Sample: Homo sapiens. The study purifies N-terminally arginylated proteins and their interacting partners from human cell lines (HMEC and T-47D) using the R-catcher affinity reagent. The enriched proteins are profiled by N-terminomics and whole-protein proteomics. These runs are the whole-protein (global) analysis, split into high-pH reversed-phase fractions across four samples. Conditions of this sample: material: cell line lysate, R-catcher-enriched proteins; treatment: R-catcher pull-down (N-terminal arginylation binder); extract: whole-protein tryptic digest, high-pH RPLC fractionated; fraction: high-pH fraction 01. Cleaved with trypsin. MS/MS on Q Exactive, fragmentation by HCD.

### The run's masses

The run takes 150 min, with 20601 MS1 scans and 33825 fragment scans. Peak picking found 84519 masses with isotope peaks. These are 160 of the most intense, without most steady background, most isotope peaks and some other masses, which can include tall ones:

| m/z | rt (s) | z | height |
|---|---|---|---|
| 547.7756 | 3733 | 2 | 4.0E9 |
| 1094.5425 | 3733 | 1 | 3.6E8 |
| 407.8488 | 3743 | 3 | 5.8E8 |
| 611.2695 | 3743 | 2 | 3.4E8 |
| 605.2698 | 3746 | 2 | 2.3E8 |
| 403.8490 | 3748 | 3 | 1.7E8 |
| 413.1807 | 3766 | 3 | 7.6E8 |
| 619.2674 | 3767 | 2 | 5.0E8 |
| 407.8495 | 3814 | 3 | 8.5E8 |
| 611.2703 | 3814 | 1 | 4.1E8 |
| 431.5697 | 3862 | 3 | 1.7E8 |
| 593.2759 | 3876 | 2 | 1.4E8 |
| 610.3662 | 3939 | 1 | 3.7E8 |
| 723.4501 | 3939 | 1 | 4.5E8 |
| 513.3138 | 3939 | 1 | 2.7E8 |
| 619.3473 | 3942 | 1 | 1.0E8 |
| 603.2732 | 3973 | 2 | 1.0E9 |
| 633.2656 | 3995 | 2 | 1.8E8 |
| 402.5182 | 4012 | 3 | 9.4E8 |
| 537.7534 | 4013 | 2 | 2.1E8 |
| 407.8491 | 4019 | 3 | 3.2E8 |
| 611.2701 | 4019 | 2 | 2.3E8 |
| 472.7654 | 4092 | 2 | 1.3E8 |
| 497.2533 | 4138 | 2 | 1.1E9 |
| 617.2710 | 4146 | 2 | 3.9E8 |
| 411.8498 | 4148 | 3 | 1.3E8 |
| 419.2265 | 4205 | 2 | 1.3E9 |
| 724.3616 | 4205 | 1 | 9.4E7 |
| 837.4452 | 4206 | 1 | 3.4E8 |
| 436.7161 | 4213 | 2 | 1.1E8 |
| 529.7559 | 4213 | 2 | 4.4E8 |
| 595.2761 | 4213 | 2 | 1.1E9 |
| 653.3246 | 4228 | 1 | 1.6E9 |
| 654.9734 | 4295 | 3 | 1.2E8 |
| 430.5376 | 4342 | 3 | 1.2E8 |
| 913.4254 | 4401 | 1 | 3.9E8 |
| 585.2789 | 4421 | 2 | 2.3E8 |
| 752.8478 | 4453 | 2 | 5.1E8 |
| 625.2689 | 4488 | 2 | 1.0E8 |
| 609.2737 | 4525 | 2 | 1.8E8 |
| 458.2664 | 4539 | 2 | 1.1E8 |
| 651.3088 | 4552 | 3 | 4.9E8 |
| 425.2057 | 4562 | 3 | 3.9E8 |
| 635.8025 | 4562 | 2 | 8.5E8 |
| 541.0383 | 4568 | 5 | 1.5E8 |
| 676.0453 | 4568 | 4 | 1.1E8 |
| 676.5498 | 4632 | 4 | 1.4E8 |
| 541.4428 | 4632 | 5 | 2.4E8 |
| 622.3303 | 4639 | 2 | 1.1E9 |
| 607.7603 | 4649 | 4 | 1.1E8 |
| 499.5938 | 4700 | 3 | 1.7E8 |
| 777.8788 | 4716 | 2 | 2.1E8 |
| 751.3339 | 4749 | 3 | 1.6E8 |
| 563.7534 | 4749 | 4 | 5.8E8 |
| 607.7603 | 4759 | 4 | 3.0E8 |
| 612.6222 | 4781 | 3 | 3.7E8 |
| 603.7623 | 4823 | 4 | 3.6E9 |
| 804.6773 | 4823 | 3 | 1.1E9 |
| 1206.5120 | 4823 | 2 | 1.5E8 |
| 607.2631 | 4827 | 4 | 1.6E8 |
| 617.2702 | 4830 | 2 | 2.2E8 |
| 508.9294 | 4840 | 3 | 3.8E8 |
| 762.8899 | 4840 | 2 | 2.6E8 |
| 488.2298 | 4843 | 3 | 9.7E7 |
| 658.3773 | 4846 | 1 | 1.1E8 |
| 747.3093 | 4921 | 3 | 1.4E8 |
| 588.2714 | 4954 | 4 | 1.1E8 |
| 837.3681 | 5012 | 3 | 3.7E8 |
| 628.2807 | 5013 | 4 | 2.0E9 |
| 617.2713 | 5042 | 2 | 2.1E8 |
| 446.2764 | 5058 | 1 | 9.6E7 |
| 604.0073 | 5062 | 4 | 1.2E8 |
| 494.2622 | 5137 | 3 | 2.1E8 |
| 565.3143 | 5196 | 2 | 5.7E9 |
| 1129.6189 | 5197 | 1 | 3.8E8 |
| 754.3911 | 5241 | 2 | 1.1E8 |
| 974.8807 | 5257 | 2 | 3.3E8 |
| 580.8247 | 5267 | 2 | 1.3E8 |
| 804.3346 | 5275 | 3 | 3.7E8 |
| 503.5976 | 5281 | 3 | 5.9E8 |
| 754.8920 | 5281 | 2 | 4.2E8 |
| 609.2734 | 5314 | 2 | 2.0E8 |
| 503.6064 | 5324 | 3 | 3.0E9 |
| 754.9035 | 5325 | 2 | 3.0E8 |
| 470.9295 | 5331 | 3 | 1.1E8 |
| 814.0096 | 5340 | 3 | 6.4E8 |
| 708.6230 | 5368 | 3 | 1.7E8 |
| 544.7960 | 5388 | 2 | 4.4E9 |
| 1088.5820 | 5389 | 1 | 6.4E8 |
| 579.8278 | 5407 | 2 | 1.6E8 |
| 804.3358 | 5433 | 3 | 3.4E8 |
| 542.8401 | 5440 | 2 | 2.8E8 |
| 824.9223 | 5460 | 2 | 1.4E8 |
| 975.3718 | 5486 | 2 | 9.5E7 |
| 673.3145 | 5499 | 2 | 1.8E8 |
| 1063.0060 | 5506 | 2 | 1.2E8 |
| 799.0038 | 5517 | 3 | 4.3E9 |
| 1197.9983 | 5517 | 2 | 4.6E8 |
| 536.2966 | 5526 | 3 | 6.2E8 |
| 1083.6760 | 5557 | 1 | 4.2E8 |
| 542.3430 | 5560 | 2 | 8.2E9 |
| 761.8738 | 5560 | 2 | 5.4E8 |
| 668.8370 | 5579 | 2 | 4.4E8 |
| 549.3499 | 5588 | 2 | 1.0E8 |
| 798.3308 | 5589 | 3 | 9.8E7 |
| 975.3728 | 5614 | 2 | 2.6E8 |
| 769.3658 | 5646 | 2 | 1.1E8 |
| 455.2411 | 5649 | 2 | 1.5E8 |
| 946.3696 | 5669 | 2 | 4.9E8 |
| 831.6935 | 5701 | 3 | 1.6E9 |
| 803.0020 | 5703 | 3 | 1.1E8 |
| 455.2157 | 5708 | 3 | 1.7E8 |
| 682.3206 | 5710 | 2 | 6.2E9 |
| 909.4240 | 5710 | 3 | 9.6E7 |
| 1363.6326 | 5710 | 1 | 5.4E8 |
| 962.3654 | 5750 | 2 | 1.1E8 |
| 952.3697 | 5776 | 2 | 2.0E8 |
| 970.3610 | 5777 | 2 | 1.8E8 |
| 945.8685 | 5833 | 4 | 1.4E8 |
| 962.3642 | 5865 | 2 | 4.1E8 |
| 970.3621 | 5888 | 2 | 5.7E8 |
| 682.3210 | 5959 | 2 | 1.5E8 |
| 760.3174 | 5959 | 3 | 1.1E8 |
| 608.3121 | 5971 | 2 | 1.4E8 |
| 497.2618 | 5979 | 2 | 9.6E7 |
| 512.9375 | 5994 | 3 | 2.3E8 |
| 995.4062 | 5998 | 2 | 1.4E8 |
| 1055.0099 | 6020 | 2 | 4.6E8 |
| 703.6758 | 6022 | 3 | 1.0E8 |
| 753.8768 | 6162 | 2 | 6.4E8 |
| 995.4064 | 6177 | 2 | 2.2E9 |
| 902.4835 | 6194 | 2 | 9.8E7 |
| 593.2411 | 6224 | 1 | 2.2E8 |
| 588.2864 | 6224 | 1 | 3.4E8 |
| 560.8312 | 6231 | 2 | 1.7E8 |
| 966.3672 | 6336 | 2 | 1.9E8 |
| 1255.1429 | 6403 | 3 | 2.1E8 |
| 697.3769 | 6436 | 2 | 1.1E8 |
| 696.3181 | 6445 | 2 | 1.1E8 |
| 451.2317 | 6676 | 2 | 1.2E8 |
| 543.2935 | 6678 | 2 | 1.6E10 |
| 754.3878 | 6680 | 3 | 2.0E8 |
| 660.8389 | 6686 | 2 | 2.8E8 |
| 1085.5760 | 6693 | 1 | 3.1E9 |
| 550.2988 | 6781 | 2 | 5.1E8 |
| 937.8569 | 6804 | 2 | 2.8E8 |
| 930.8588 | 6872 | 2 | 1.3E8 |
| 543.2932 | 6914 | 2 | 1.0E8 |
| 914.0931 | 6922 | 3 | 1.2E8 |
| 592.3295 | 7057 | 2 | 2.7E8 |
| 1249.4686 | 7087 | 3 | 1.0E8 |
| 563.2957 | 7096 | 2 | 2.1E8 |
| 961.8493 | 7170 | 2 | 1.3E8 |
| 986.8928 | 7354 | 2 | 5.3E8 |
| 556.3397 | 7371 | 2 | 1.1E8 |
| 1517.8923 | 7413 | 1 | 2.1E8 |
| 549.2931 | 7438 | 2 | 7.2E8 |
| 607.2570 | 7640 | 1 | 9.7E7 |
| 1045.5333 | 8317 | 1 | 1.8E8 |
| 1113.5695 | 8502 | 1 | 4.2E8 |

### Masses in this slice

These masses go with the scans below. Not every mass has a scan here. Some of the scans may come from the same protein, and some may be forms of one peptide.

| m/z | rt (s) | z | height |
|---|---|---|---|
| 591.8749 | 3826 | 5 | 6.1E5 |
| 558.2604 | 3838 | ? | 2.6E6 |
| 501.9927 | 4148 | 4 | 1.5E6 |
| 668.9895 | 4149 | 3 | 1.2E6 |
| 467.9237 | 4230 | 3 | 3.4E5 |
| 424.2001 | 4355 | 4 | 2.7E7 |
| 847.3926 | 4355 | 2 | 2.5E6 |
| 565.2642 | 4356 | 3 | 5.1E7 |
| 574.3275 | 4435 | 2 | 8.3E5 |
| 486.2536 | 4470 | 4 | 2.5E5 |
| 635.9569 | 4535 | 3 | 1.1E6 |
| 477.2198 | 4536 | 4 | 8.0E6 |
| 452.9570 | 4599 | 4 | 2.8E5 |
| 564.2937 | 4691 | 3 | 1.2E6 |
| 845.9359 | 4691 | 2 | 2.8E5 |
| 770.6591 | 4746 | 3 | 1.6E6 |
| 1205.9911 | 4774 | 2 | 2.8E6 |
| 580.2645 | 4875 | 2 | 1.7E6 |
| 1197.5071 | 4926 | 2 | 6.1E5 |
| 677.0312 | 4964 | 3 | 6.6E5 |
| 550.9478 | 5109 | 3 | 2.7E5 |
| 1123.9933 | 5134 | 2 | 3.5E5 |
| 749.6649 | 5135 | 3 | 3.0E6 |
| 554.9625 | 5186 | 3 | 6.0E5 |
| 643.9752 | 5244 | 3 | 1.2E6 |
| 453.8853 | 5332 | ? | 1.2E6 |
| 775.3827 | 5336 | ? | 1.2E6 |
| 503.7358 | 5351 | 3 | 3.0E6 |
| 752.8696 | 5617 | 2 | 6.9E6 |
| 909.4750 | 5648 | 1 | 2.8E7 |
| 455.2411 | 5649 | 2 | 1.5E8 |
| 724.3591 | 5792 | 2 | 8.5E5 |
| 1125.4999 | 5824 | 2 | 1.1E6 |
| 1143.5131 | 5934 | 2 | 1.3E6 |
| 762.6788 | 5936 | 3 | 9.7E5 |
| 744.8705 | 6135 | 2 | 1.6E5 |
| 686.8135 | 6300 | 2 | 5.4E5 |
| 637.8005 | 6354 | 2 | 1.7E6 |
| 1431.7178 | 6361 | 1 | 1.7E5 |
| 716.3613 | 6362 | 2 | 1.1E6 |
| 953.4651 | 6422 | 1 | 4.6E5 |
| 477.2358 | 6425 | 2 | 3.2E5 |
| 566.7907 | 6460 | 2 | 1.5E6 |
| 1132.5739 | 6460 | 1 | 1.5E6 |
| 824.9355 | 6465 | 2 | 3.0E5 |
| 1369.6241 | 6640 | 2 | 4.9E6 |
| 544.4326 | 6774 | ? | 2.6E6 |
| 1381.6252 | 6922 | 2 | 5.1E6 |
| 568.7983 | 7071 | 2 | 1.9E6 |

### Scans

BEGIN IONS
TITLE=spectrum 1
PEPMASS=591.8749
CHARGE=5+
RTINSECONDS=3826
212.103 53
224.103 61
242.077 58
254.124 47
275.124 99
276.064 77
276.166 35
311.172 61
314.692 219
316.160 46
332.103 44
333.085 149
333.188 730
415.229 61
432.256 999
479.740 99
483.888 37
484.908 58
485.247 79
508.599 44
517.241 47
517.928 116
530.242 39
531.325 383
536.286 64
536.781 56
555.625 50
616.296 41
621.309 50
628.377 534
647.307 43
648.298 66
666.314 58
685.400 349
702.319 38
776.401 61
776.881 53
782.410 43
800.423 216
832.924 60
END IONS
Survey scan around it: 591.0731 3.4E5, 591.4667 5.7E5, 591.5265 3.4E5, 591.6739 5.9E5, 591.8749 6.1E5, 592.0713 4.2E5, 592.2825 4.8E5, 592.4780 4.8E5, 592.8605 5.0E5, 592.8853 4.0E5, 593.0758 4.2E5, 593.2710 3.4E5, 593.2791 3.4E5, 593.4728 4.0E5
Possible identities:
1) C[Carbamidomethyl]DSHDDPALGLVSGQC[Carbamidomethyl]RC[Carbamidomethyl]KEHVVGTR with an M+2 precursor (confidence 0.55)
2) other (confidence 0.45)
Annotation: 276.064 = b2 | 276.166 = y2 | 316.160 = y3-NH3 | 333.188 = y3 | 415.229 = y4-NH3 | 432.256 = y4 | 531.325 = y5

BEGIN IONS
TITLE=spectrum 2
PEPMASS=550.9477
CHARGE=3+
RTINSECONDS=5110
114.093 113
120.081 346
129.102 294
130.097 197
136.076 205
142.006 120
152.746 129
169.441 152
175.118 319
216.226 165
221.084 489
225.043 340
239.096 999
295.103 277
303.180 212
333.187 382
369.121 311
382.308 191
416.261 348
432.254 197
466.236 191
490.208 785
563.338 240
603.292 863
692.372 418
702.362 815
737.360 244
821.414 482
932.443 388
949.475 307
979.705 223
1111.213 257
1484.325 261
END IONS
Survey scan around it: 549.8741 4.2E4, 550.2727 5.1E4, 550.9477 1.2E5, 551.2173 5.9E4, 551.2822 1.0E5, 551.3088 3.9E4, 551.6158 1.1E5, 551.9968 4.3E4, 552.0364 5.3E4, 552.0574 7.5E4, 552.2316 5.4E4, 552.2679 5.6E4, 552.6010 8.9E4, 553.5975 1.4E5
Possible identities:
1) RAM[Oxidation]DLVQEEFLQR (confidence 0.99)
Annotation: 120.081 = imm(F) | 175.118 = y1 | 303.180 = y2 | 416.261 = y3 | 466.236 = y7-H2O++ | 490.208 = b4 | 603.292 = b5 | 692.372 = y5 | 702.362 = b6 | 821.414 = y6 | 932.443 = y7-NH3 | 949.475 = y7

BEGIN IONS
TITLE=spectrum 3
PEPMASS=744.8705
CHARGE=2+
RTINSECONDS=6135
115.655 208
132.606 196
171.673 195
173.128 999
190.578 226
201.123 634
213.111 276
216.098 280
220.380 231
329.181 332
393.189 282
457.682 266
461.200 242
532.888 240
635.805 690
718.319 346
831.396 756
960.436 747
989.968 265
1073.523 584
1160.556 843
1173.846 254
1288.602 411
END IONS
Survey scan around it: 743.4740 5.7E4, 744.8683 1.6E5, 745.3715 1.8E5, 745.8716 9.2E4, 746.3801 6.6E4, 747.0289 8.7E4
Possible identities:
1) TVQSLEIDLD[Dehydrated]SMR (confidence 0.45)
2) TVQSLEID[Dehydrated]LDSMR (confidence 0.40)
Same sequence; the site is what is uncertain.
Annotation under the best match: 173.128 = a2 | 201.123 = b2 | 216.098 = QS internal | 329.181 = b3 | 393.189 = y3 | 635.805 = y11-H2O++ | 718.319 = y6 | 831.396 = y7 | 960.436 = y8 | 1073.523 = y9 | 1160.556 = y10 | 1288.602 = y11

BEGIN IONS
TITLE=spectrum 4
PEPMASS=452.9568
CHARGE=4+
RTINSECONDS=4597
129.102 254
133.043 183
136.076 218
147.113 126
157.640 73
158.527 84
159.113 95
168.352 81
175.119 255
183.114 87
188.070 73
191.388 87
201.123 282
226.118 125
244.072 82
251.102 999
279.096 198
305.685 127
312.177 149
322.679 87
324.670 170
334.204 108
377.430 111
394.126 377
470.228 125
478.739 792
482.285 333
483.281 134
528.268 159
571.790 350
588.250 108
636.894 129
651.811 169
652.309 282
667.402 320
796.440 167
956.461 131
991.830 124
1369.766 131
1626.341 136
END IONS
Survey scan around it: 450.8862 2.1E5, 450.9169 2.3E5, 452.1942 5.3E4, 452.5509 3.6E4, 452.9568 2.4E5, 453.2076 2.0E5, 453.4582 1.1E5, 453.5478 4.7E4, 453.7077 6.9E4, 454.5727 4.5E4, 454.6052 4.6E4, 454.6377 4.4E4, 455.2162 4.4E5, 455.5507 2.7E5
Possible identities:
1) DYDLC[Carbamidomethyl]SVC[Carbamidomethyl]EGKGLHR (confidence 0.99)
Annotation: 133.043 = imm(C(cam)) | 136.076 = imm(Y) | 175.119 = y1 | 251.102 = a2 | 279.096 = b2 | 312.177 = y2 | 334.204 = y6++ | 394.126 = b3 | 470.228 = y8-NH3++ | 478.739 = y8++ | 482.285 = y4 | 528.268 = y9++ | 571.790 = y10++ | 651.811 = y11++ | 667.402 = y6 | 796.440 = y7 | 956.461 = y8

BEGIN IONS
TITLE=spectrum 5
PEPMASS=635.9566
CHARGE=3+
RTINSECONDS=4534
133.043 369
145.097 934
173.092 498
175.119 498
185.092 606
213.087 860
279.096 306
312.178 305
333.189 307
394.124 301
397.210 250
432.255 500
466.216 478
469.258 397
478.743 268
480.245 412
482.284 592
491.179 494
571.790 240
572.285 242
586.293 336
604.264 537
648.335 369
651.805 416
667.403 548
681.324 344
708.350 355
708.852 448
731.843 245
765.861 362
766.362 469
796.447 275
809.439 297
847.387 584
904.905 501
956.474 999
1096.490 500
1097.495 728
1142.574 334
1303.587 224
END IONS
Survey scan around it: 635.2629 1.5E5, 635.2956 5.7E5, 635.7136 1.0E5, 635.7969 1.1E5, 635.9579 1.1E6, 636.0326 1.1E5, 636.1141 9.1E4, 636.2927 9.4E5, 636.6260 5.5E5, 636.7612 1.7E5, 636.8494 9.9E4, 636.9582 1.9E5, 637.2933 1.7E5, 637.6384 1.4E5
Against scan 4, this peptide measures about 97.05 Da heavier. The peaks in common include scan 4's y2, y4, y6, y7, y8, y8++, y10++ and y11++. Moved by the same mass: scan 4's b3 to 491.179 (b4 here).
Possible identities:
1) PDYDLC[Carbamidomethyl]SVC[Carbamidomethyl]EGKGLHR (confidence 0.99)
Annotation: 133.043 = imm(C(cam)) | 175.119 = y1 | 185.092 = a2 | 213.087 = b2 | 279.096 = DY internal | 312.178 = y2 | 394.124 = DYD internal | 478.743 = y8++ | 482.284 = y4 | 491.179 = b4 | 571.790 = y10++ | 604.264 = b5 | 651.805 = y11++ | 667.403 = y6 | 708.350 = y12++ | 708.852 = y12++ isotope | 765.861 = y13++ | 766.362 = y13++ isotope | 796.447 = y7 | 847.387 = y14++ | 904.905 = y15++ | 956.474 = y8 | 1142.574 = y10

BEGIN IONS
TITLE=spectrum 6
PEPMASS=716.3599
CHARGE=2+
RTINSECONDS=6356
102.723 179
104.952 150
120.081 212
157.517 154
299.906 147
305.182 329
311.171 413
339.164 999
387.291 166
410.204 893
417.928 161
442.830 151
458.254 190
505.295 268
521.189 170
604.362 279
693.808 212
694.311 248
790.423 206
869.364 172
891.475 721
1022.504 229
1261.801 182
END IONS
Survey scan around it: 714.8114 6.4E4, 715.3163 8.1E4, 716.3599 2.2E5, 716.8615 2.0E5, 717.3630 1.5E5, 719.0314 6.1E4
Possible identities:
1) [Gln->pyro-Glu]-QNLAMTGEVSLTGK (confidence 0.99)
Annotation: 305.182 = y3 | 311.171 = a3 | 339.164 = b3 | 410.204 = b4 | 505.295 = y5 | 604.362 = y6 | 790.423 = y8 | 891.475 = y9 | 1022.504 = y10

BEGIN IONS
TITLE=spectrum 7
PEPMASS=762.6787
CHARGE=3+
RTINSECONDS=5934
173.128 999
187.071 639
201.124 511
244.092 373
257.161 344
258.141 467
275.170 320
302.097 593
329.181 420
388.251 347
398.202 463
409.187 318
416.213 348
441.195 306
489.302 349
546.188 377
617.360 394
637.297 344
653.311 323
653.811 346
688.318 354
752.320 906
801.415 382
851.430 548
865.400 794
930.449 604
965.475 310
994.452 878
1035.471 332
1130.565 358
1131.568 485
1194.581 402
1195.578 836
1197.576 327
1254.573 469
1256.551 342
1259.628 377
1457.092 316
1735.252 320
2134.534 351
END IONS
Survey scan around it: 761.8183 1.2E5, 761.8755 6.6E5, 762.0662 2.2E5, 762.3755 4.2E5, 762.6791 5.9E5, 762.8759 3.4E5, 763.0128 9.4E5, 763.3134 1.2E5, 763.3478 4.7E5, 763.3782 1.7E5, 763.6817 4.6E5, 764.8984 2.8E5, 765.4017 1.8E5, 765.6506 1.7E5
Possible identities:
1) GEDFNLGDALDSSNSM[Oxidation]QTIQK (confidence 0.90)
Annotation: 187.071 = b2 | 244.092 = GDA internal | 257.161 = y2-H2O | 258.141 = y2-NH3 | 275.170 = y2 | 302.097 = b3 | 388.251 = y3 | 489.302 = y4 | 546.188 = b5-NH3 | 617.360 = y5 | 851.430 = y7 | 965.475 = y8 | 1035.471 = y9-NH3 | 1254.573 = y11

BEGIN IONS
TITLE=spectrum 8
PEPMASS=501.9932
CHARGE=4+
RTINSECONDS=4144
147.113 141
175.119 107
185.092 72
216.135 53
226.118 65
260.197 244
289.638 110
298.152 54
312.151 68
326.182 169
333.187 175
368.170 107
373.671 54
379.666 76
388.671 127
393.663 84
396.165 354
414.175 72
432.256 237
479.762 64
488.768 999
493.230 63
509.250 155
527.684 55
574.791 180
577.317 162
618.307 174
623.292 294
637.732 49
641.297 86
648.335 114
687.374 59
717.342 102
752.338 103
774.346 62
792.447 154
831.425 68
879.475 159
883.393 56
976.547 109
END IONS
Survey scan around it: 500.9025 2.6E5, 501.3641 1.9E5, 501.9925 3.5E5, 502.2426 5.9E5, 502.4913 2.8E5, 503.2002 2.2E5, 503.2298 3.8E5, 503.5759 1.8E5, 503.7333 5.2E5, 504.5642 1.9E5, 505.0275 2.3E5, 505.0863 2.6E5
Possible identities:
1) EFHLNESGDPSSKSTEIK (confidence 0.99)
Annotation: 147.113 = y1 | 185.092 = PS internal | 216.135 = SK internal | 260.197 = y2 | 312.151 = b5-H2O++ | 326.182 = y9+++ | 396.165 = b3-H2O | 414.175 = b3 | 479.762 = y9-H2O++ | 488.768 = y9++ | 509.250 = b4-H2O | 574.791 = y11++ | 577.317 = y5 | 618.307 = y12++ | 623.292 = b5-H2O | 641.297 = b5 | 752.338 = b6-H2O | 792.447 = y7 | 879.475 = y8

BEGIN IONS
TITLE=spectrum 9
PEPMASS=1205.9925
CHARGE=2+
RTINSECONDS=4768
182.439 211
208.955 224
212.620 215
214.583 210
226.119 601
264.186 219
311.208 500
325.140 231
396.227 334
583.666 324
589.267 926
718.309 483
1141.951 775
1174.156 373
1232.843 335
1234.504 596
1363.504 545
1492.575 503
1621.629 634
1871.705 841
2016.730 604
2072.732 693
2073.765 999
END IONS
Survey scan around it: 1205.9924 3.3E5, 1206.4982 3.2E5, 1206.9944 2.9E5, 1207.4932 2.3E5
Possible identities:
1) AGPLGGSSYEEEEEEEEGGGGGER (confidence 0.90)
Annotation: 226.119 = b3 | 396.227 = b5 | 589.267 = y7 | 718.309 = y8 | 1141.951 = y22++ | 1234.504 = y12 | 1363.504 = y13 | 1492.575 = y14 | 1621.629 = y15 | 1871.705 = y17

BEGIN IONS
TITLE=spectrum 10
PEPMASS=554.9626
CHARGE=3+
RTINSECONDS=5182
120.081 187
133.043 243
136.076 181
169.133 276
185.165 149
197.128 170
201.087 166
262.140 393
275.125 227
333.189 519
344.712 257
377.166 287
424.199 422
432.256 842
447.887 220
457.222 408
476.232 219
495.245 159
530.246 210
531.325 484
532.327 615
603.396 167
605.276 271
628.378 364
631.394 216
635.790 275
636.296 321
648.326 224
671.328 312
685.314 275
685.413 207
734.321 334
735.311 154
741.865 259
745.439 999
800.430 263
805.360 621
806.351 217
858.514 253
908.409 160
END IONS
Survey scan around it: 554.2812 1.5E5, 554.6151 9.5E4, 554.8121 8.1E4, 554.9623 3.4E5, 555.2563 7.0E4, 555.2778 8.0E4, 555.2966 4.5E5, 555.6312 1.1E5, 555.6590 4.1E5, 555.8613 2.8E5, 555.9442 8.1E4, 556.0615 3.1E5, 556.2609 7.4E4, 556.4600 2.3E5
Possible identities:
1) RVLYVGGLAEEVDDK (confidence 0.99)
Annotation: 120.081 = b2-NH3++ | 136.076 = imm(Y) | 262.140 = y2 | 344.712 = b6++ | 377.166 = y3 | 476.232 = y4 | 532.327 = b4 | 603.396 = a5 | 605.276 = y5 | 631.394 = b5 | 734.321 = y6 | 745.439 = b7 | 805.360 = y7 | 858.514 = b8

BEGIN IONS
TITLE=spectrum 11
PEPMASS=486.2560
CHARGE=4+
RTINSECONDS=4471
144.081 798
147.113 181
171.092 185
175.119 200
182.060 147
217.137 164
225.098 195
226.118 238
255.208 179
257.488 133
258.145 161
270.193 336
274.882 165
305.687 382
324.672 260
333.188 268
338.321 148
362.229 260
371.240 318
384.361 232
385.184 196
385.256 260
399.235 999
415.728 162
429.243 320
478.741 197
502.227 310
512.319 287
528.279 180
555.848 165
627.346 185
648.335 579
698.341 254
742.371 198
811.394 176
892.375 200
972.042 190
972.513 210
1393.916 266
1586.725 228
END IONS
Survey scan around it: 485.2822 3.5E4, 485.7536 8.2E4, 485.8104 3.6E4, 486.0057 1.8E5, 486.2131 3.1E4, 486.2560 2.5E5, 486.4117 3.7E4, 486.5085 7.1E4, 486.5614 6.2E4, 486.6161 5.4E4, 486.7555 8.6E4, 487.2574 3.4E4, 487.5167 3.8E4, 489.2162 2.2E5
Possible identities:
1) RLELDDNLDTERPVQK with an M+1 precursor (confidence 0.98)
Annotation: 147.113 = y1 | 258.145 = y2-NH3 | 270.193 = b2 | 305.687 = y5-NH3++ | 371.240 = a3 | 399.235 = b3 | 429.243 = y7++ | 502.227 = DTER internal | 512.319 = b4 | 627.346 = b5 | 742.371 = b6 | 972.513 = y8

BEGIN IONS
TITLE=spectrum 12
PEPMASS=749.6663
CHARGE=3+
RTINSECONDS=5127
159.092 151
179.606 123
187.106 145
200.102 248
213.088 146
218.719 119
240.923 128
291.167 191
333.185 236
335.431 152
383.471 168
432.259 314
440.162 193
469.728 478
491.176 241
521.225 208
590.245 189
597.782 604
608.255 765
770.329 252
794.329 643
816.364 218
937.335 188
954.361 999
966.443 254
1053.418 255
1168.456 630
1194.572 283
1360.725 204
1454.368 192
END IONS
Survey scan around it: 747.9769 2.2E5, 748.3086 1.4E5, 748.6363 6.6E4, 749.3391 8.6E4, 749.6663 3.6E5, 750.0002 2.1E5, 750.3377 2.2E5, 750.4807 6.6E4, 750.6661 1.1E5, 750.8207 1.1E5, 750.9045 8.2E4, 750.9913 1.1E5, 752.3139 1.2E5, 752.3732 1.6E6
Possible identities:
1) AQQM[Oxidation]HTGPVLDVC[Carbamidomethyl]WSDDGSK (confidence 0.99)
Annotation: 159.092 = imm(W) | 200.102 = b2 | 291.167 = y3 | 521.225 = y5 | 590.245 = y6-H2O | 597.782 = b11++ | 608.255 = y6 | 770.329 = b7 | 794.329 = y7 | 937.335 = y8-NH3 | 954.361 = y8 | 966.443 = b9 | 1053.418 = y9 | 1168.456 = y10 | 1194.572 = b11

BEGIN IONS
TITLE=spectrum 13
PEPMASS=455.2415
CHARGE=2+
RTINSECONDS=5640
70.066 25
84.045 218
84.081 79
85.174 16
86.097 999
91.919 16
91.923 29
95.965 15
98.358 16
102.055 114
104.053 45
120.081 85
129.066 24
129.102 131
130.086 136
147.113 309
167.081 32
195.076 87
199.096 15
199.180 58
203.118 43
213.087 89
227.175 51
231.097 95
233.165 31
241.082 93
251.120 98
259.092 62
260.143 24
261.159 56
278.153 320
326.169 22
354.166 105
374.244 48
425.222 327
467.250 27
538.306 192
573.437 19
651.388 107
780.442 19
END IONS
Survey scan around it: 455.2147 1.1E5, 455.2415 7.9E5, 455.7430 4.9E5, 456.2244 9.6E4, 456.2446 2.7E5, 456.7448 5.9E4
Possible identities:
1) EELLFMK (confidence 0.99)
Annotation: 84.045 = imm(E-H2O) | 84.081 = imm(K-NH3) | 86.097 = imm(L/I) | 102.055 = a1 | 104.053 = imm(M) | 120.081 = imm(F) | 129.102 = y1-H2O | 130.086 = y1-NH3 | 147.113 = y1 | 199.180 = LL-CO internal | 227.175 = LL internal | 231.097 = a2 | 233.165 = LF-CO internal | 241.082 = b2-H2O | 259.092 = b2 | 260.143 = y2-H2O | 261.159 = LF internal | 278.153 = y2 | 354.166 = b3-H2O | 374.244 = LLF internal | 425.222 = y3 | 467.250 = b4-H2O | 538.306 = y4 | 651.388 = y5

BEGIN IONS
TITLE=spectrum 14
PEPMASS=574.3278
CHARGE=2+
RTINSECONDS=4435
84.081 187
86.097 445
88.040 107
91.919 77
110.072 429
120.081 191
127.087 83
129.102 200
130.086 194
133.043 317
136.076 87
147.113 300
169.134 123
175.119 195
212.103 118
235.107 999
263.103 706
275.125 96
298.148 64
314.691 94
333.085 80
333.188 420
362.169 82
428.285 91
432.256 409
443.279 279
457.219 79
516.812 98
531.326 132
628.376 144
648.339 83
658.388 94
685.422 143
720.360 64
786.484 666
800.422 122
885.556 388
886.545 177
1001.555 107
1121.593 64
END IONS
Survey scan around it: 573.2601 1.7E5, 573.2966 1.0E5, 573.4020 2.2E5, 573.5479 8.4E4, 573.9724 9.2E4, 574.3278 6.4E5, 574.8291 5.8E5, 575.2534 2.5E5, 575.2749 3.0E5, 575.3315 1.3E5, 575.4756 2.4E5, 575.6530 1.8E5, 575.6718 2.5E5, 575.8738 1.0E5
Possible identities:
1) DFVTTRPALK (confidence 0.99)
Annotation: 84.081 = imm(K-NH3) | 86.097 = imm(L/I) | 88.040 = a1 | 120.081 = imm(F) | 129.102 = y1-H2O | 130.086 = y1-NH3 | 147.113 = y1 | 235.107 = a2 | 263.103 = b2 | 362.169 = b3 | 428.285 = y4 | 443.279 = y8++ | 516.812 = y9++ | 685.422 = y6 | 720.360 = b6 | 786.484 = y7 | 885.556 = y8 | 1001.555 = b9

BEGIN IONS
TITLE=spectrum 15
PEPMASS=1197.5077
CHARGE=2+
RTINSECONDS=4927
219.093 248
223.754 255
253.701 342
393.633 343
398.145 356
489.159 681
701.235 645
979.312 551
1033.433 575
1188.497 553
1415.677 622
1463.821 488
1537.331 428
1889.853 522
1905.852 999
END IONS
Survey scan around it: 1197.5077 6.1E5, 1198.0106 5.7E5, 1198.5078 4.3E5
Possible identities:
1) C[Carbamidomethyl]S[Dehydrated]VC[Carbamidomethyl]PDYDLC[Carbamidomethyl]SVC[Carbamidomethyl]EGKGLHR (confidence 0.40)
2) other (confidence 0.60)
Annotation: 489.159 = b4 | 701.235 = b6 | 979.312 = b8 | 1033.433 = y17++ | 1188.497 = precursor-H2O++ | 1415.677 = y12 | 1905.852 = y16

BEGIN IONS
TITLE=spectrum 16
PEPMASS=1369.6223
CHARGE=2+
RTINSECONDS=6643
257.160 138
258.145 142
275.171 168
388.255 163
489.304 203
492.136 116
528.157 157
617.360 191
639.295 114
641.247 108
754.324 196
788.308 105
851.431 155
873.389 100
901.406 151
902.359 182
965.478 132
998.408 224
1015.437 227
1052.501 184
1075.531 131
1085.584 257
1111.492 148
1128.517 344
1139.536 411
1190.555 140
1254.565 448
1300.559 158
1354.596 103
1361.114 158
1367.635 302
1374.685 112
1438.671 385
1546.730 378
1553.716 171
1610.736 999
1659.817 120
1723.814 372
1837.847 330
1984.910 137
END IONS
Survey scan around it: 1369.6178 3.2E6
Possible identities:
1) LLED[Dehydrated]GEDFNLGDALDSSNSM[Oxidation]QTIQK (confidence 0.45)
2) LLEDGED[Dehydrated]FNLGDALDSSNSM[Oxidation]QTIQK (confidence 0.20)
3) LLEDGE[Dehydrated]DFNLGDALDSSNSM[Oxidation]QTIQK (confidence 0.15)
4) LLE[Dehydrated]DGEDFNLGDALDSSNSM[Oxidation]QTIQK (confidence 0.15)
Same sequence; the site is what is uncertain.
Annotation under the best match: 257.160 = y2-H2O | 258.145 = y2-NH3 | 275.171 = y2 | 388.255 = y3 | 489.304 = y4 | 617.360 = y5 | 639.295 = b6 | 754.324 = b7 | 851.431 = y7 | 901.406 = b8 | 965.478 = y8 | 998.408 = b9-NH3 | 1015.437 = b9 | 1052.501 = y9 | 1075.531 = y10-CH4SO | 1111.492 = b10-NH3 | 1128.517 = b10 | 1139.536 = y10 | 1190.555 = y11-CH4SO | 1254.565 = y11 | 1300.559 = b12 | 1354.596 = b13-NH3 | 1361.114 = precursor-NH3++ | 1367.635 = y12 | 1374.685 = y13-CH4SO | 1438.671 = y13 | 1546.730 = y15-CH4SO | 1553.716 = y14 | 1610.736 = y15 | 1659.817 = y16-CH4SO | 1723.814 = y16 | 1837.847 = y17 | 1984.910 = y18

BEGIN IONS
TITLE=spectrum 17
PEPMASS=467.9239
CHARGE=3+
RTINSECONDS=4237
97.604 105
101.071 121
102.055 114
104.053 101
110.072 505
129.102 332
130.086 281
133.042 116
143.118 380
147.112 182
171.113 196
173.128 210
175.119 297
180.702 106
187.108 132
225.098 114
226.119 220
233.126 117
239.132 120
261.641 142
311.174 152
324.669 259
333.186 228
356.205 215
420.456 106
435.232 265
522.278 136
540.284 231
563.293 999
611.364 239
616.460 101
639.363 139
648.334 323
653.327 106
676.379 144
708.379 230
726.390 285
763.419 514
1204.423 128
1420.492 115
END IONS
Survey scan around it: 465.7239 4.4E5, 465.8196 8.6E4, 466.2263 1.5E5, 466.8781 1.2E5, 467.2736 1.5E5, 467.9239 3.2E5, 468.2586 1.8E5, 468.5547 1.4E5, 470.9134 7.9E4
Possible identities:
1) RAQPSVSLGAPYR (confidence 0.99)
Annotation: 101.071 = imm(Q) | 143.118 = LG-CO internal | 171.113 = LG internal | 175.119 = y1 | 187.108 = SV internal | 226.119 = QP internal | 261.641 = b5-H2O++ | 311.174 = b6-H2O++ | 356.205 = b3 | 435.232 = y3 | 522.278 = b5-H2O | 540.284 = b5 | 563.293 = y5 | 611.364 = a6 | 639.363 = b6 | 676.379 = y6 | 708.379 = b7-H2O | 726.390 = b7 | 763.419 = y7

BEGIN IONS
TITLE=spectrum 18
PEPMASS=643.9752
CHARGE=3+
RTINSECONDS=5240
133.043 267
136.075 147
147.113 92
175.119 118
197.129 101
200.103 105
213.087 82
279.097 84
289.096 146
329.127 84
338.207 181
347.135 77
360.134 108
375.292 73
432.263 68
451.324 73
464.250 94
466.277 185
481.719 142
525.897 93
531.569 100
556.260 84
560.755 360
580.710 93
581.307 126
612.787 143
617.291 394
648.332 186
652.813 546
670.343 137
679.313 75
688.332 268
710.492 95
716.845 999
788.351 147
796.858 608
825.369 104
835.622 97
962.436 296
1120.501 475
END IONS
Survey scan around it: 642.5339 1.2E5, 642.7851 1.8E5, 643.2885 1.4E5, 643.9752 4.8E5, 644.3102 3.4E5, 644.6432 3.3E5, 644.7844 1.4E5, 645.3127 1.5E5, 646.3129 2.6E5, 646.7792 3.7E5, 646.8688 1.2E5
Possible identities:
1) [Gln->pyro-Glu]-QLLC[Carbamidomethyl]GAAIGTHEDDKYR (confidence 0.99)
Annotation: 133.043 = imm(C(cam)) | 136.075 = imm(Y) | 175.119 = y1 | 197.129 = a2 | 200.103 = GAA internal | 289.096 = C[Carbamidomethyl]GA internal | 338.207 = b3 | 360.134 = C[Carbamidomethyl]GAA internal | 466.277 = y3 | 481.719 = y7++ | 560.755 = y9++ | 581.307 = y4 | 617.291 = y10++ | 652.813 = y11++ | 688.332 = y12++ | 716.845 = y13++ | 788.351 = b15-NH3++ | 825.369 = y6 | 962.436 = y7 | 1120.501 = y9

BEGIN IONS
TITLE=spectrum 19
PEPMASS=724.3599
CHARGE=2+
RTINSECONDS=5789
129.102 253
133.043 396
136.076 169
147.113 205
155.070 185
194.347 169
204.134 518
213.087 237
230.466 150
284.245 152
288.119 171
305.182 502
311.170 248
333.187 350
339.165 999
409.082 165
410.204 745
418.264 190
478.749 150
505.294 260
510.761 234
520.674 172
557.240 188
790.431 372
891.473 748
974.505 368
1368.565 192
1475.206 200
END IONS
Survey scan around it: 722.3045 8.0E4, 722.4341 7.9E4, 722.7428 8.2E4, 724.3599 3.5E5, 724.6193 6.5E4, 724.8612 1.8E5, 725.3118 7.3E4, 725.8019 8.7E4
Against scan 6, the neutral mass is about 16.00 Da heavier. The peaks in common include that scan's b3, b4, y3, y5, y8 and y9.
Possible identities:
1) [Gln->pyro-Glu]-QNLAM[Oxidation]TGEVSLTGK (confidence 0.99)
Annotation: 129.102 = y1-H2O | 147.113 = y1 | 204.134 = y2 | 288.119 = TGE internal | 305.182 = y3 | 311.170 = a3 | 339.165 = b3 | 410.204 = b4 | 418.264 = y4 | 505.294 = y5 | 510.761 = y10-H2O++ | 557.240 = b5 | 790.431 = y8 | 891.473 = y9

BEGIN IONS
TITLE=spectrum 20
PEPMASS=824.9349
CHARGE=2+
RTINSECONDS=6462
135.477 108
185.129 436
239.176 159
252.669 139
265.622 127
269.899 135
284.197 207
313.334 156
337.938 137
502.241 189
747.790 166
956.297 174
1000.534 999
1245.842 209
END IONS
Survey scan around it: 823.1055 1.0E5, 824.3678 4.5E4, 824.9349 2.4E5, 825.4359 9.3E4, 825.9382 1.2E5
Possible identities:
1) IAVMSFPAEGVESALK (confidence 0.60)
2) other (confidence 0.40)
Annotation: 185.129 = b2 | 284.197 = b3 | 1000.534 = y10

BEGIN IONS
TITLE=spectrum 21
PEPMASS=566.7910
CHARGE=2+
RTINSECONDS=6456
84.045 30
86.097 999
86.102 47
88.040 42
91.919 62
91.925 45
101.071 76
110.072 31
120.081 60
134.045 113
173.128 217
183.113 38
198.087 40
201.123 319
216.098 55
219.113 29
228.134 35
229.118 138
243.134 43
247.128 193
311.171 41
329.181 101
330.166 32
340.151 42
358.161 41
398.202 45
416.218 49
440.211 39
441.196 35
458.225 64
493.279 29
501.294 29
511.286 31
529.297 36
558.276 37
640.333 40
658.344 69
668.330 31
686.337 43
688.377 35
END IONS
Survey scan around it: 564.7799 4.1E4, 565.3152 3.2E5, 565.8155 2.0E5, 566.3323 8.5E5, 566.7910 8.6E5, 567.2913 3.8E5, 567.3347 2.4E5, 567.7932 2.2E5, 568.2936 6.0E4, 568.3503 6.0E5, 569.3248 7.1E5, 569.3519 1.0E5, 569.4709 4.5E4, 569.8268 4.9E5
Possible identities:
1) TVQSLEIDLD (confidence 0.99)
Annotation: 84.045 = imm(E-H2O) | 86.097 = imm(L/I) | 88.040 = imm(D) | 101.071 = imm(Q) | 134.045 = y1 | 173.128 = a2 | 183.113 = b2-H2O | 198.087 = QS-H2O internal | 201.123 = b2 | 216.098 = QS internal | 228.134 = VQ internal | 229.118 = y2-H2O | 243.134 = LE internal | 247.128 = y2 | 311.171 = b3-H2O | 329.181 = b3 | 330.166 = SLE internal | 340.151 = EID-H2O internal | 358.161 = EID internal | 398.202 = b4-H2O | 416.218 = b4 | 458.225 = QSLE internal | 511.286 = b5-H2O | 529.297 = b5 | 558.276 = precursor-NH3++ | 640.333 = b6-H2O | 658.344 = b6

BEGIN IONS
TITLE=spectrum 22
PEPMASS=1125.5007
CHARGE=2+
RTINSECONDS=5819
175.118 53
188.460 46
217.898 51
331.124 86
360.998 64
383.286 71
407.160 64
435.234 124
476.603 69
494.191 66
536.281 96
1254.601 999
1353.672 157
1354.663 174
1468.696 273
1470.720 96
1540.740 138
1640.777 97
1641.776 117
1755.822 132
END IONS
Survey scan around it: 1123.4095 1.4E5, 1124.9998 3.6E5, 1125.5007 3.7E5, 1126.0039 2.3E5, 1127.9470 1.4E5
Possible identities:
1) SDQYDTADVPTYEEVTPYR with an M+1 precursor (confidence 0.99)
Annotation: 175.118 = y1 | 331.124 = b3 | 435.234 = y3 | 494.191 = b4 | 536.281 = y4 | 1254.601 = y10 | 1353.672 = y11 | 1468.696 = y12 | 1640.777 = y14 | 1641.776 = y14 isotope | 1755.822 = y15

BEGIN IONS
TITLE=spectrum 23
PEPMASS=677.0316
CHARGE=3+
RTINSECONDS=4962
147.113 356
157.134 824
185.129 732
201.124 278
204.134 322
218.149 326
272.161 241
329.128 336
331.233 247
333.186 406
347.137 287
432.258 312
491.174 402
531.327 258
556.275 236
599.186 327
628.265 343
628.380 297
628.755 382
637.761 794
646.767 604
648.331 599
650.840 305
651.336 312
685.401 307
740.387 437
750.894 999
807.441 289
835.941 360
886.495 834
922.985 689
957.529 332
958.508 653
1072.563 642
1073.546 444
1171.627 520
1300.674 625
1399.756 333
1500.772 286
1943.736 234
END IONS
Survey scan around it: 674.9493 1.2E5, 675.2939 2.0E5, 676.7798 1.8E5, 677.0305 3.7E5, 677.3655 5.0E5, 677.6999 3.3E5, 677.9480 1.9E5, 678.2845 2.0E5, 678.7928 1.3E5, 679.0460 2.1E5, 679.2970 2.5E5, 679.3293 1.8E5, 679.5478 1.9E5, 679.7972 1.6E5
Possible identities:
1) IASSGLTVEVDAPKSQDLAK (confidence 0.99)
Annotation: 147.113 = y1 | 157.134 = a2 | 185.129 = b2 | 201.124 = y2-NH3 | 218.149 = y2 | 272.161 = b3 | 331.233 = y3 | 556.275 = PKSQD internal | 650.840 = y12++ | 651.336 = y12++ isotope | 750.894 = y14++ | 807.441 = y15++ | 835.941 = y16++ | 886.495 = y8 | 922.985 = y18++ | 957.529 = b10 | 958.508 = y19++ | 1072.563 = b11 | 1171.627 = y11 | 1300.674 = y12 | 1399.756 = y13 | 1500.772 = y14

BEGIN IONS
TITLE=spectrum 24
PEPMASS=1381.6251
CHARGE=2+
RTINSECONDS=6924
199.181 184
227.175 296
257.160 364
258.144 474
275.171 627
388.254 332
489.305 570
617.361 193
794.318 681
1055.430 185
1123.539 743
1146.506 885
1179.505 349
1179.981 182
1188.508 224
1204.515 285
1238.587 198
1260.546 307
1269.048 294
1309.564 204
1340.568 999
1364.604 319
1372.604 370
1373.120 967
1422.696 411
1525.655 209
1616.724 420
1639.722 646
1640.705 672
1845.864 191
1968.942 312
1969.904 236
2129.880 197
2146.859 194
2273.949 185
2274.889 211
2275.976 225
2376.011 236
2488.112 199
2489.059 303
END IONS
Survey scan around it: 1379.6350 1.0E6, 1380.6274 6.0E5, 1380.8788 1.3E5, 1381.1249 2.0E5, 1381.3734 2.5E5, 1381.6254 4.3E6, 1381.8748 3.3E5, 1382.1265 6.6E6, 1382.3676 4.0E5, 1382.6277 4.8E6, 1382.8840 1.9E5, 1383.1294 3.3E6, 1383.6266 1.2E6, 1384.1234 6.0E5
Possible identities: not identified

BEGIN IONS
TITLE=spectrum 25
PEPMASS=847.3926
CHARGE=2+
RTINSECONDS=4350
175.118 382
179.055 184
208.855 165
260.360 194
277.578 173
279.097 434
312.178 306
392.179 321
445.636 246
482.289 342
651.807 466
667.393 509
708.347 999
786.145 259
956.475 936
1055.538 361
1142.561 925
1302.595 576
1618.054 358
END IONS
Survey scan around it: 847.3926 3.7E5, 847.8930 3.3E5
Against scan 4, this peptide measures about 115.03 Da lighter. Recurring here: that scan's y1, y2, y4, y6, y8 and y11++. Moved by the same mass: scan 4's b3 to 279.097 (b2 here).
Possible identities:
1) YDLC[Carbamidomethyl]SVC[Carbamidomethyl]EGKGLHR (confidence 0.99)
Annotation: 175.118 = y1 | 279.097 = b2 | 312.178 = y2 | 392.179 = b3 | 482.289 = y4 | 651.807 = y11++ | 667.393 = y6 | 708.347 = y12++ | 956.475 = y8 | 1055.538 = y9 | 1142.561 = y10 | 1302.595 = y11

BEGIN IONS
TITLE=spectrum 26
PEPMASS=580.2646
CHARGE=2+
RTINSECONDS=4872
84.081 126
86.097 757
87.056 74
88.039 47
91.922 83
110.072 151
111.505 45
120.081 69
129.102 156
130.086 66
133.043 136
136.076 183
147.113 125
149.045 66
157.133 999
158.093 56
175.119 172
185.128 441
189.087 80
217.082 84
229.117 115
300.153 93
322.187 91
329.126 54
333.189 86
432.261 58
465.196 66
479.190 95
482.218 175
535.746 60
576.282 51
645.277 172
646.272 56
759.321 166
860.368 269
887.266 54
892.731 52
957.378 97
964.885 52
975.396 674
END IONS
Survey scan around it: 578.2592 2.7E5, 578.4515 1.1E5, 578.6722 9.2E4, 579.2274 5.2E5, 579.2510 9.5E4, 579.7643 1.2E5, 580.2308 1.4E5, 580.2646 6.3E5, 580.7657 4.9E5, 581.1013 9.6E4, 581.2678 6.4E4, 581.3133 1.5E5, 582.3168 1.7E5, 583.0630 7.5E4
Possible identities:
1) ALDTNYC[Carbamidomethyl]FR (confidence 0.99)
Annotation: 86.097 = imm(L/I) | 87.056 = imm(N) | 88.039 = imm(D) | 120.081 = imm(F) | 133.043 = imm(C(cam)) | 136.076 = imm(Y) | 157.133 = a2 | 158.093 = y1-NH3 | 175.119 = y1 | 185.128 = b2 | 189.087 = DT-CO internal | 217.082 = DT internal | 229.117 = LD internal | 300.153 = b3 | 322.187 = y2 | 465.196 = y3-NH3 | 479.190 = y7-H2O++ | 482.218 = y3 | 645.277 = y4 | 759.321 = y5 | 860.368 = y6 | 957.378 = y7-H2O | 975.396 = y7

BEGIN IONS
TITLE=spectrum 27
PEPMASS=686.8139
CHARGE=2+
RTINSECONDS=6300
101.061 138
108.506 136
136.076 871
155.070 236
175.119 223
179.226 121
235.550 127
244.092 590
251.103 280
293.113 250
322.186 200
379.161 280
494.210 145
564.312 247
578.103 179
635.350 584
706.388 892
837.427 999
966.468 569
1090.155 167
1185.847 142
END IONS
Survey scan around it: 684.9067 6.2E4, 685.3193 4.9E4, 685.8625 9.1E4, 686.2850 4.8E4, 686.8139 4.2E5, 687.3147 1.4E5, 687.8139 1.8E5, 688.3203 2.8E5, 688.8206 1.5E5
Possible identities:
1) AGDYEMAAELFR (confidence 0.99)
Annotation: 136.076 = imm(Y) | 175.119 = y1 | 244.092 = b3 | 293.113 = YE internal | 322.186 = y2 | 564.312 = y4 | 635.350 = y5 | 706.388 = y6 | 837.427 = y7 | 966.468 = y8

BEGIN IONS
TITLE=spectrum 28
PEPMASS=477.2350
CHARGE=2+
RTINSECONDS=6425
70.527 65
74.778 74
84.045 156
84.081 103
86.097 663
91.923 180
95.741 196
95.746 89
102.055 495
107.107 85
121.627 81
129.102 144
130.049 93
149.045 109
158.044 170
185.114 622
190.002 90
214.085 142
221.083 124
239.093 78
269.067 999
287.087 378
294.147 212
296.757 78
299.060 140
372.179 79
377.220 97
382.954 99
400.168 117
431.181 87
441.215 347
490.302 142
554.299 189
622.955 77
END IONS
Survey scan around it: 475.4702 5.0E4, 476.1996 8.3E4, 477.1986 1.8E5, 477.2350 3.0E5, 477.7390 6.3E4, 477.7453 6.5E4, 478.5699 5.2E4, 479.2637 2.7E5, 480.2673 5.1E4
Possible identities:
1) [Formyl]-EELLFM[Oxidation]K (confidence 0.90)
Annotation: 84.045 = imm(E-H2O) | 84.081 = imm(K-NH3) | 86.097 = imm(L/I) | 102.055 = imm(E) | 129.102 = y1-H2O | 130.049 = a1 | 158.044 = b1 | 287.087 = b2 | 294.147 = y2 | 372.179 = a3 | 377.220 = y3-CH4SO | 400.168 = b3 | 441.215 = y3 | 490.302 = y4-CH4SO | 554.299 = y4

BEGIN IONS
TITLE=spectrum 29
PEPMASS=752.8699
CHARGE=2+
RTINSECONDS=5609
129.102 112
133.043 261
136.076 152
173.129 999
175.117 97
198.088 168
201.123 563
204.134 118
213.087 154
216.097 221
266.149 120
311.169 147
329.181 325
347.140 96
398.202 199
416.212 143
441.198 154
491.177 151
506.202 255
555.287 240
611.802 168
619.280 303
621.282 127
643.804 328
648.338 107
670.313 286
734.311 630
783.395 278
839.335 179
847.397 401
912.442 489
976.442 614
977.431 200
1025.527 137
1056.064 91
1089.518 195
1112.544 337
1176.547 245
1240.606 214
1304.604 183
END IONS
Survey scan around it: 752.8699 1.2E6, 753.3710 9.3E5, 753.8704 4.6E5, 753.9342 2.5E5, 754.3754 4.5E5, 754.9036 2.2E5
Compared with scan 21, the neutral mass is about 372.16 Da heavier. Recurring here: scan 21's b2, b3 and b4. Shifted by that mass: scan 21's y1 to 506.202 (y4 here), y2 to 619.280 (y5 here).
Possible identities:
1) TVQSLEIDLD[Dehydrated]SM[Oxidation]R (confidence 0.75)
2) TVQSLEIDLDS[Dehydrated]M[Oxidation]R (confidence 0.15)
Same sequence; the site is what is uncertain.
Annotation under the best match: 173.129 = a2 | 175.117 = y1 | 198.088 = QS-H2O internal | 201.123 = b2 | 216.097 = QS internal | 311.169 = b3-H2O | 329.181 = b3 | 398.202 = b4-H2O | 416.212 = b4 | 506.202 = y4 | 555.287 = y5-CH4SO | 619.280 = y5 | 643.804 = y11-H2O++ | 670.313 = y6-CH4SO | 734.311 = y6 | 783.395 = y7-CH4SO | 847.397 = y7 | 912.442 = y8-CH4SO | 976.442 = y8 | 1025.527 = y9-CH4SO | 1089.518 = y9 | 1176.547 = y10 | 1240.606 = y11-CH4SO | 1304.604 = y11

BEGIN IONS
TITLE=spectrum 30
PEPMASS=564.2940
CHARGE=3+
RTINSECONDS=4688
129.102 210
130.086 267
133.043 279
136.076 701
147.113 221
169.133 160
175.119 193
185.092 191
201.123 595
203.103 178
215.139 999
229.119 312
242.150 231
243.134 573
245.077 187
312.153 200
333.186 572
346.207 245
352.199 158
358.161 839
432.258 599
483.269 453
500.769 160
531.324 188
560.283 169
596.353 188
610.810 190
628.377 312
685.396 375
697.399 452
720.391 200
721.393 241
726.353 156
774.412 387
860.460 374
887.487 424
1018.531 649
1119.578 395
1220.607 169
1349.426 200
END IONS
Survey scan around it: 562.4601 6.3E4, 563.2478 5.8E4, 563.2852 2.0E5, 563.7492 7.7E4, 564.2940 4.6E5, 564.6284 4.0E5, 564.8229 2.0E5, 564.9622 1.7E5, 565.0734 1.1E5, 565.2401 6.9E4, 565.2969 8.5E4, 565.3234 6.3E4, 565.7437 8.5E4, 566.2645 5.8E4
Possible identities:
1) LEN[Deamidated]ITTGTYTIHAQK (confidence 0.90)
Annotation: 129.102 = y1-H2O | 130.086 = y1-NH3 | 136.076 = imm(Y) | 147.113 = y1 | 185.092 = TT-H2O internal | 201.123 = N[Deamidated]I-CO internal | 203.103 = TT internal | 215.139 = a2 | 229.119 = N[Deamidated]I internal | 243.134 = b2 | 245.077 = EN[Deamidated] internal | 346.207 = y3 | 352.199 = TIH internal | 358.161 = b3 | 483.269 = y4 | 500.769 = y9-H2O++ | 596.353 = y5 | 610.810 = y11++ | 697.399 = y6 | 860.460 = y7 | 1018.531 = y9 | 1119.578 = y10

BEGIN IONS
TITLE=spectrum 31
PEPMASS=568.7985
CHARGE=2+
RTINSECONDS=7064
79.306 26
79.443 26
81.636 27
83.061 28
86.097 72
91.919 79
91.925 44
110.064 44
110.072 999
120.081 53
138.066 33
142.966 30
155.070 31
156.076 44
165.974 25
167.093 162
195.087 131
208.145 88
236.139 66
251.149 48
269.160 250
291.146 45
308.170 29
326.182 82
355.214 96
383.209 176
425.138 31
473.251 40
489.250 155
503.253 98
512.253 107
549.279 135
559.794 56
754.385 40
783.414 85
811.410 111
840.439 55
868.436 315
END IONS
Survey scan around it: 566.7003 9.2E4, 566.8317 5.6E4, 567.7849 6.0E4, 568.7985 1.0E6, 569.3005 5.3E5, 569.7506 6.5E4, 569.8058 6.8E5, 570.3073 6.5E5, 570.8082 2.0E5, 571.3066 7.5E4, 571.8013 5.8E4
Possible identities:
1) HLYDPKNHI (confidence 0.85)
2) other (confidence 0.15)
Annotation: 86.097 = imm(L/I) | 110.072 = imm(H) | 251.149 = b2 | 269.160 = y2 | 383.209 = y3 | 503.253 = b8++ | 559.794 = precursor-H2O++ | 754.385 = b6 | 840.439 = a7 | 868.436 = b7

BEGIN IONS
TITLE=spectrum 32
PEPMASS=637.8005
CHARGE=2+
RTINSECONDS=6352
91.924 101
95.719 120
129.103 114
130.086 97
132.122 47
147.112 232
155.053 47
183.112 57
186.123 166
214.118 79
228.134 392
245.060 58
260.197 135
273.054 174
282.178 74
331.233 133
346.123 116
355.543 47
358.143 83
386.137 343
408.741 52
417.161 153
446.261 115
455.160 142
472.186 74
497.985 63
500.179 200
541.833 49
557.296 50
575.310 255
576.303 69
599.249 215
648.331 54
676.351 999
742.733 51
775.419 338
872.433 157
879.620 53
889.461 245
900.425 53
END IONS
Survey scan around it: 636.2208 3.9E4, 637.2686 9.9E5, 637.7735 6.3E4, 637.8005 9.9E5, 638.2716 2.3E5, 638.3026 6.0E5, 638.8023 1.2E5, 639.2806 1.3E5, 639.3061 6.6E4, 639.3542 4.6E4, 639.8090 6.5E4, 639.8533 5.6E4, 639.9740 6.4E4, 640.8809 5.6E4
Possible identities:
1) C[Pyro-carbamidomethyl]ELNVTEDALK (confidence 0.75)
2) other (confidence 0.25)
Annotation: 129.103 = y1-H2O | 130.086 = y1-NH3 | 147.112 = y1 | 186.123 = NV-CO internal | 214.118 = NV internal | 228.134 = LN internal | 245.060 = a2 | 260.197 = y2 | 273.054 = b2 | 331.233 = y3 | 346.123 = TED internal | 358.143 = a3 | 386.137 = b3 | 417.161 = TEDA internal | 446.261 = y4 | 472.186 = a4 | 500.179 = b4 | 557.296 = y5-H2O | 599.249 = b5 | 676.351 = y6 | 775.419 = y7 | 872.433 = y8-NH3 | 889.461 = y8

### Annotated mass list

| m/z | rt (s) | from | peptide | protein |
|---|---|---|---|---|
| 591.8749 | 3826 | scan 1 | C[Carbamidomethyl]DSHDDPALGLVSGQC[Carbamidomethyl]RC[Carbamidomethyl]KEHVVGTR with an M+2 precursor (uncertain) | LAMB2, if the peptide is right |
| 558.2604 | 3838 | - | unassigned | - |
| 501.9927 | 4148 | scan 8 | EFHLNESGDPSSKSTEIK | SET |
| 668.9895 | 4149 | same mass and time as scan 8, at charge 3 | EFHLNESGDPSSKSTEIK | SET |
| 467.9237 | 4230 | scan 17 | RAQPSVSLGAPYR | RBM14 |
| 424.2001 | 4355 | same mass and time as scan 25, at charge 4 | YDLC[Carbamidomethyl]SVC[Carbamidomethyl]EGKGLHR | SQSTM1 |
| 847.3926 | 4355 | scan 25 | YDLC[Carbamidomethyl]SVC[Carbamidomethyl]EGKGLHR | SQSTM1 |
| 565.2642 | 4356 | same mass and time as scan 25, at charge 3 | YDLC[Carbamidomethyl]SVC[Carbamidomethyl]EGKGLHR | SQSTM1 |
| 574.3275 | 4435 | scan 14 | DFVTTRPALK | L1RE1 |
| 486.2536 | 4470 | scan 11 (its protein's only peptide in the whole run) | RLELDDNLDTERPVQK with an M+1 precursor | TRIB3 (rests on one peptide) |
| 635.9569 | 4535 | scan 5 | PDYDLC[Carbamidomethyl]SVC[Carbamidomethyl]EGKGLHR | SQSTM1 |
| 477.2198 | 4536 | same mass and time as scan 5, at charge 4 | PDYDLC[Carbamidomethyl]SVC[Carbamidomethyl]EGKGLHR | SQSTM1 |
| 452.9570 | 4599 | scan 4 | DYDLC[Carbamidomethyl]SVC[Carbamidomethyl]EGKGLHR | SQSTM1 |
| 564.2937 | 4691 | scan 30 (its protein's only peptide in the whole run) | LEN[Deamidated]ITTGTYTIHAQK | NOMO1 (or a close relative) (rests on one peptide) |
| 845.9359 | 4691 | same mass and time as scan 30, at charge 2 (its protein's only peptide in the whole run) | LEN[Deamidated]ITTGTYTIHAQK | NOMO1 (or a close relative) (rests on one peptide) |
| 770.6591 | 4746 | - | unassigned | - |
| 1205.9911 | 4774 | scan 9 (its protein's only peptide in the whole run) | AGPLGGSSYEEEEEEEEGGGGGER | NECTIN1 (rests on one peptide) |
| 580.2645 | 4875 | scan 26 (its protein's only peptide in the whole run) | ALDTNYC[Carbamidomethyl]FR | TGFB3 (rests on one peptide) |
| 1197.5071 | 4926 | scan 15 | C[Carbamidomethyl]S[Dehydrated]VC[Carbamidomethyl]PDYDLC[Carbamidomethyl]SVC[Carbamidomethyl]EGKGLHR (only a guess) | SQSTM1, if the peptide is right |
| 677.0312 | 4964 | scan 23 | IASSGLTVEVDAPKSQDLAK | KRT18 (or a close relative) |
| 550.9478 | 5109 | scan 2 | RAM[Oxidation]DLVQEEFLQR | MYG1 |
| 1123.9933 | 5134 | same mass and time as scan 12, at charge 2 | AQQM[Oxidation]HTGPVLDVC[Carbamidomethyl]WSDDGSK | RAE1 |
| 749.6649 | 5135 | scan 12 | AQQM[Oxidation]HTGPVLDVC[Carbamidomethyl]WSDDGSK | RAE1 |
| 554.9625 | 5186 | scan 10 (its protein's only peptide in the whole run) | RVLYVGGLAEEVDDK | PPIE (rests on one peptide) |
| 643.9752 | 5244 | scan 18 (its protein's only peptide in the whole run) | [Gln->pyro-Glu]-QLLC[Carbamidomethyl]GAAIGTHEDDKYR | IMPDH2 (rests on one peptide) |
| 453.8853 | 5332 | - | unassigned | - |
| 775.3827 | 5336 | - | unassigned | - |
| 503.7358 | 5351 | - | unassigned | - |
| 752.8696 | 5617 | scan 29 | TVQSLEIDLD[Dehydrated]SM[Oxidation]R (site uncertain) | KRT18 (or a close relative) |
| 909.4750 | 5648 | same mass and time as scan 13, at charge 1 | EELLFMK | KRT18 (or a close relative) |
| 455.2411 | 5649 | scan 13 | EELLFMK | KRT18 (or a close relative) |
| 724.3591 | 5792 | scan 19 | [Gln->pyro-Glu]-QNLAM[Oxidation]TGEVSLTGK | LONP1 |
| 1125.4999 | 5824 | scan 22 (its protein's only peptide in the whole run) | SDQYDTADVPTYEEVTPYR with an M+1 precursor | MPP7 (rests on one peptide) |
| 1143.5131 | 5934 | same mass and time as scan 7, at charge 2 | GEDFNLGDALDSSNSM[Oxidation]QTIQK | KRT18 (or a close relative) |
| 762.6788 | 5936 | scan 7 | GEDFNLGDALDSSNSM[Oxidation]QTIQK | KRT18 (or a close relative) |
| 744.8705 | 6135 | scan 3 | TVQSLEIDLD[Dehydrated]SMR (site uncertain) | KRT18 (or a close relative) |
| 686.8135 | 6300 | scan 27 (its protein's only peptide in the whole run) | AGDYEMAAELFR | LONRF2 (rests on one peptide) |
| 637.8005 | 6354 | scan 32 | C[Pyro-carbamidomethyl]ELNVTEDALK (uncertain) | CLPX, if the peptide is right |
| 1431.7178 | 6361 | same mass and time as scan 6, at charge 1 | [Gln->pyro-Glu]-QNLAMTGEVSLTGK | LONP1 |
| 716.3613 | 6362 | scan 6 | [Gln->pyro-Glu]-QNLAMTGEVSLTGK | LONP1 |
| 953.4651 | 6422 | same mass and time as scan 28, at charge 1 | [Formyl]-EELLFM[Oxidation]K | KRT18 (or a close relative) |
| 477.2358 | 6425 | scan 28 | [Formyl]-EELLFM[Oxidation]K | KRT18 (or a close relative) |
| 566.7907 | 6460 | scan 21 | TVQSLEIDLD | KRT18 (or a close relative) |
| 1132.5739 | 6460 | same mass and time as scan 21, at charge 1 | TVQSLEIDLD | KRT18 (or a close relative) |
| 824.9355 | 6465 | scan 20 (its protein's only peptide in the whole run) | IAVMSFPAEGVESALK (uncertain) | GAK, if the peptide is right (rests on one peptide) |
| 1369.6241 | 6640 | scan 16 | LLED[Dehydrated]GEDFNLGDALDSSNSM[Oxidation]QTIQK (site uncertain) | KRT18 (or a close relative) |
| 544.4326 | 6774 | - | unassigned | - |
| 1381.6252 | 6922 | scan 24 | unassigned | - |
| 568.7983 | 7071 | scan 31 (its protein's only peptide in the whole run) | HLYDPKNHI | CNN2 (rests on one peptide) |

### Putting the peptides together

- Scans 3, 7, 13, 16, 21, 23, 28 and 29: 6 peptides of Keratin, type I cytoskeletal 18 (KRT18, P05783). These scans cover residues 208-214, 228-247, 302-314 and 383-407 of its 430 residues.
- Scans 4, 5 and 25: 3 peptides of Sequestosome-1 (SQSTM1, Q13501). These scans cover residues 146-161 of its 440 residues. Scan 15 may belong here too.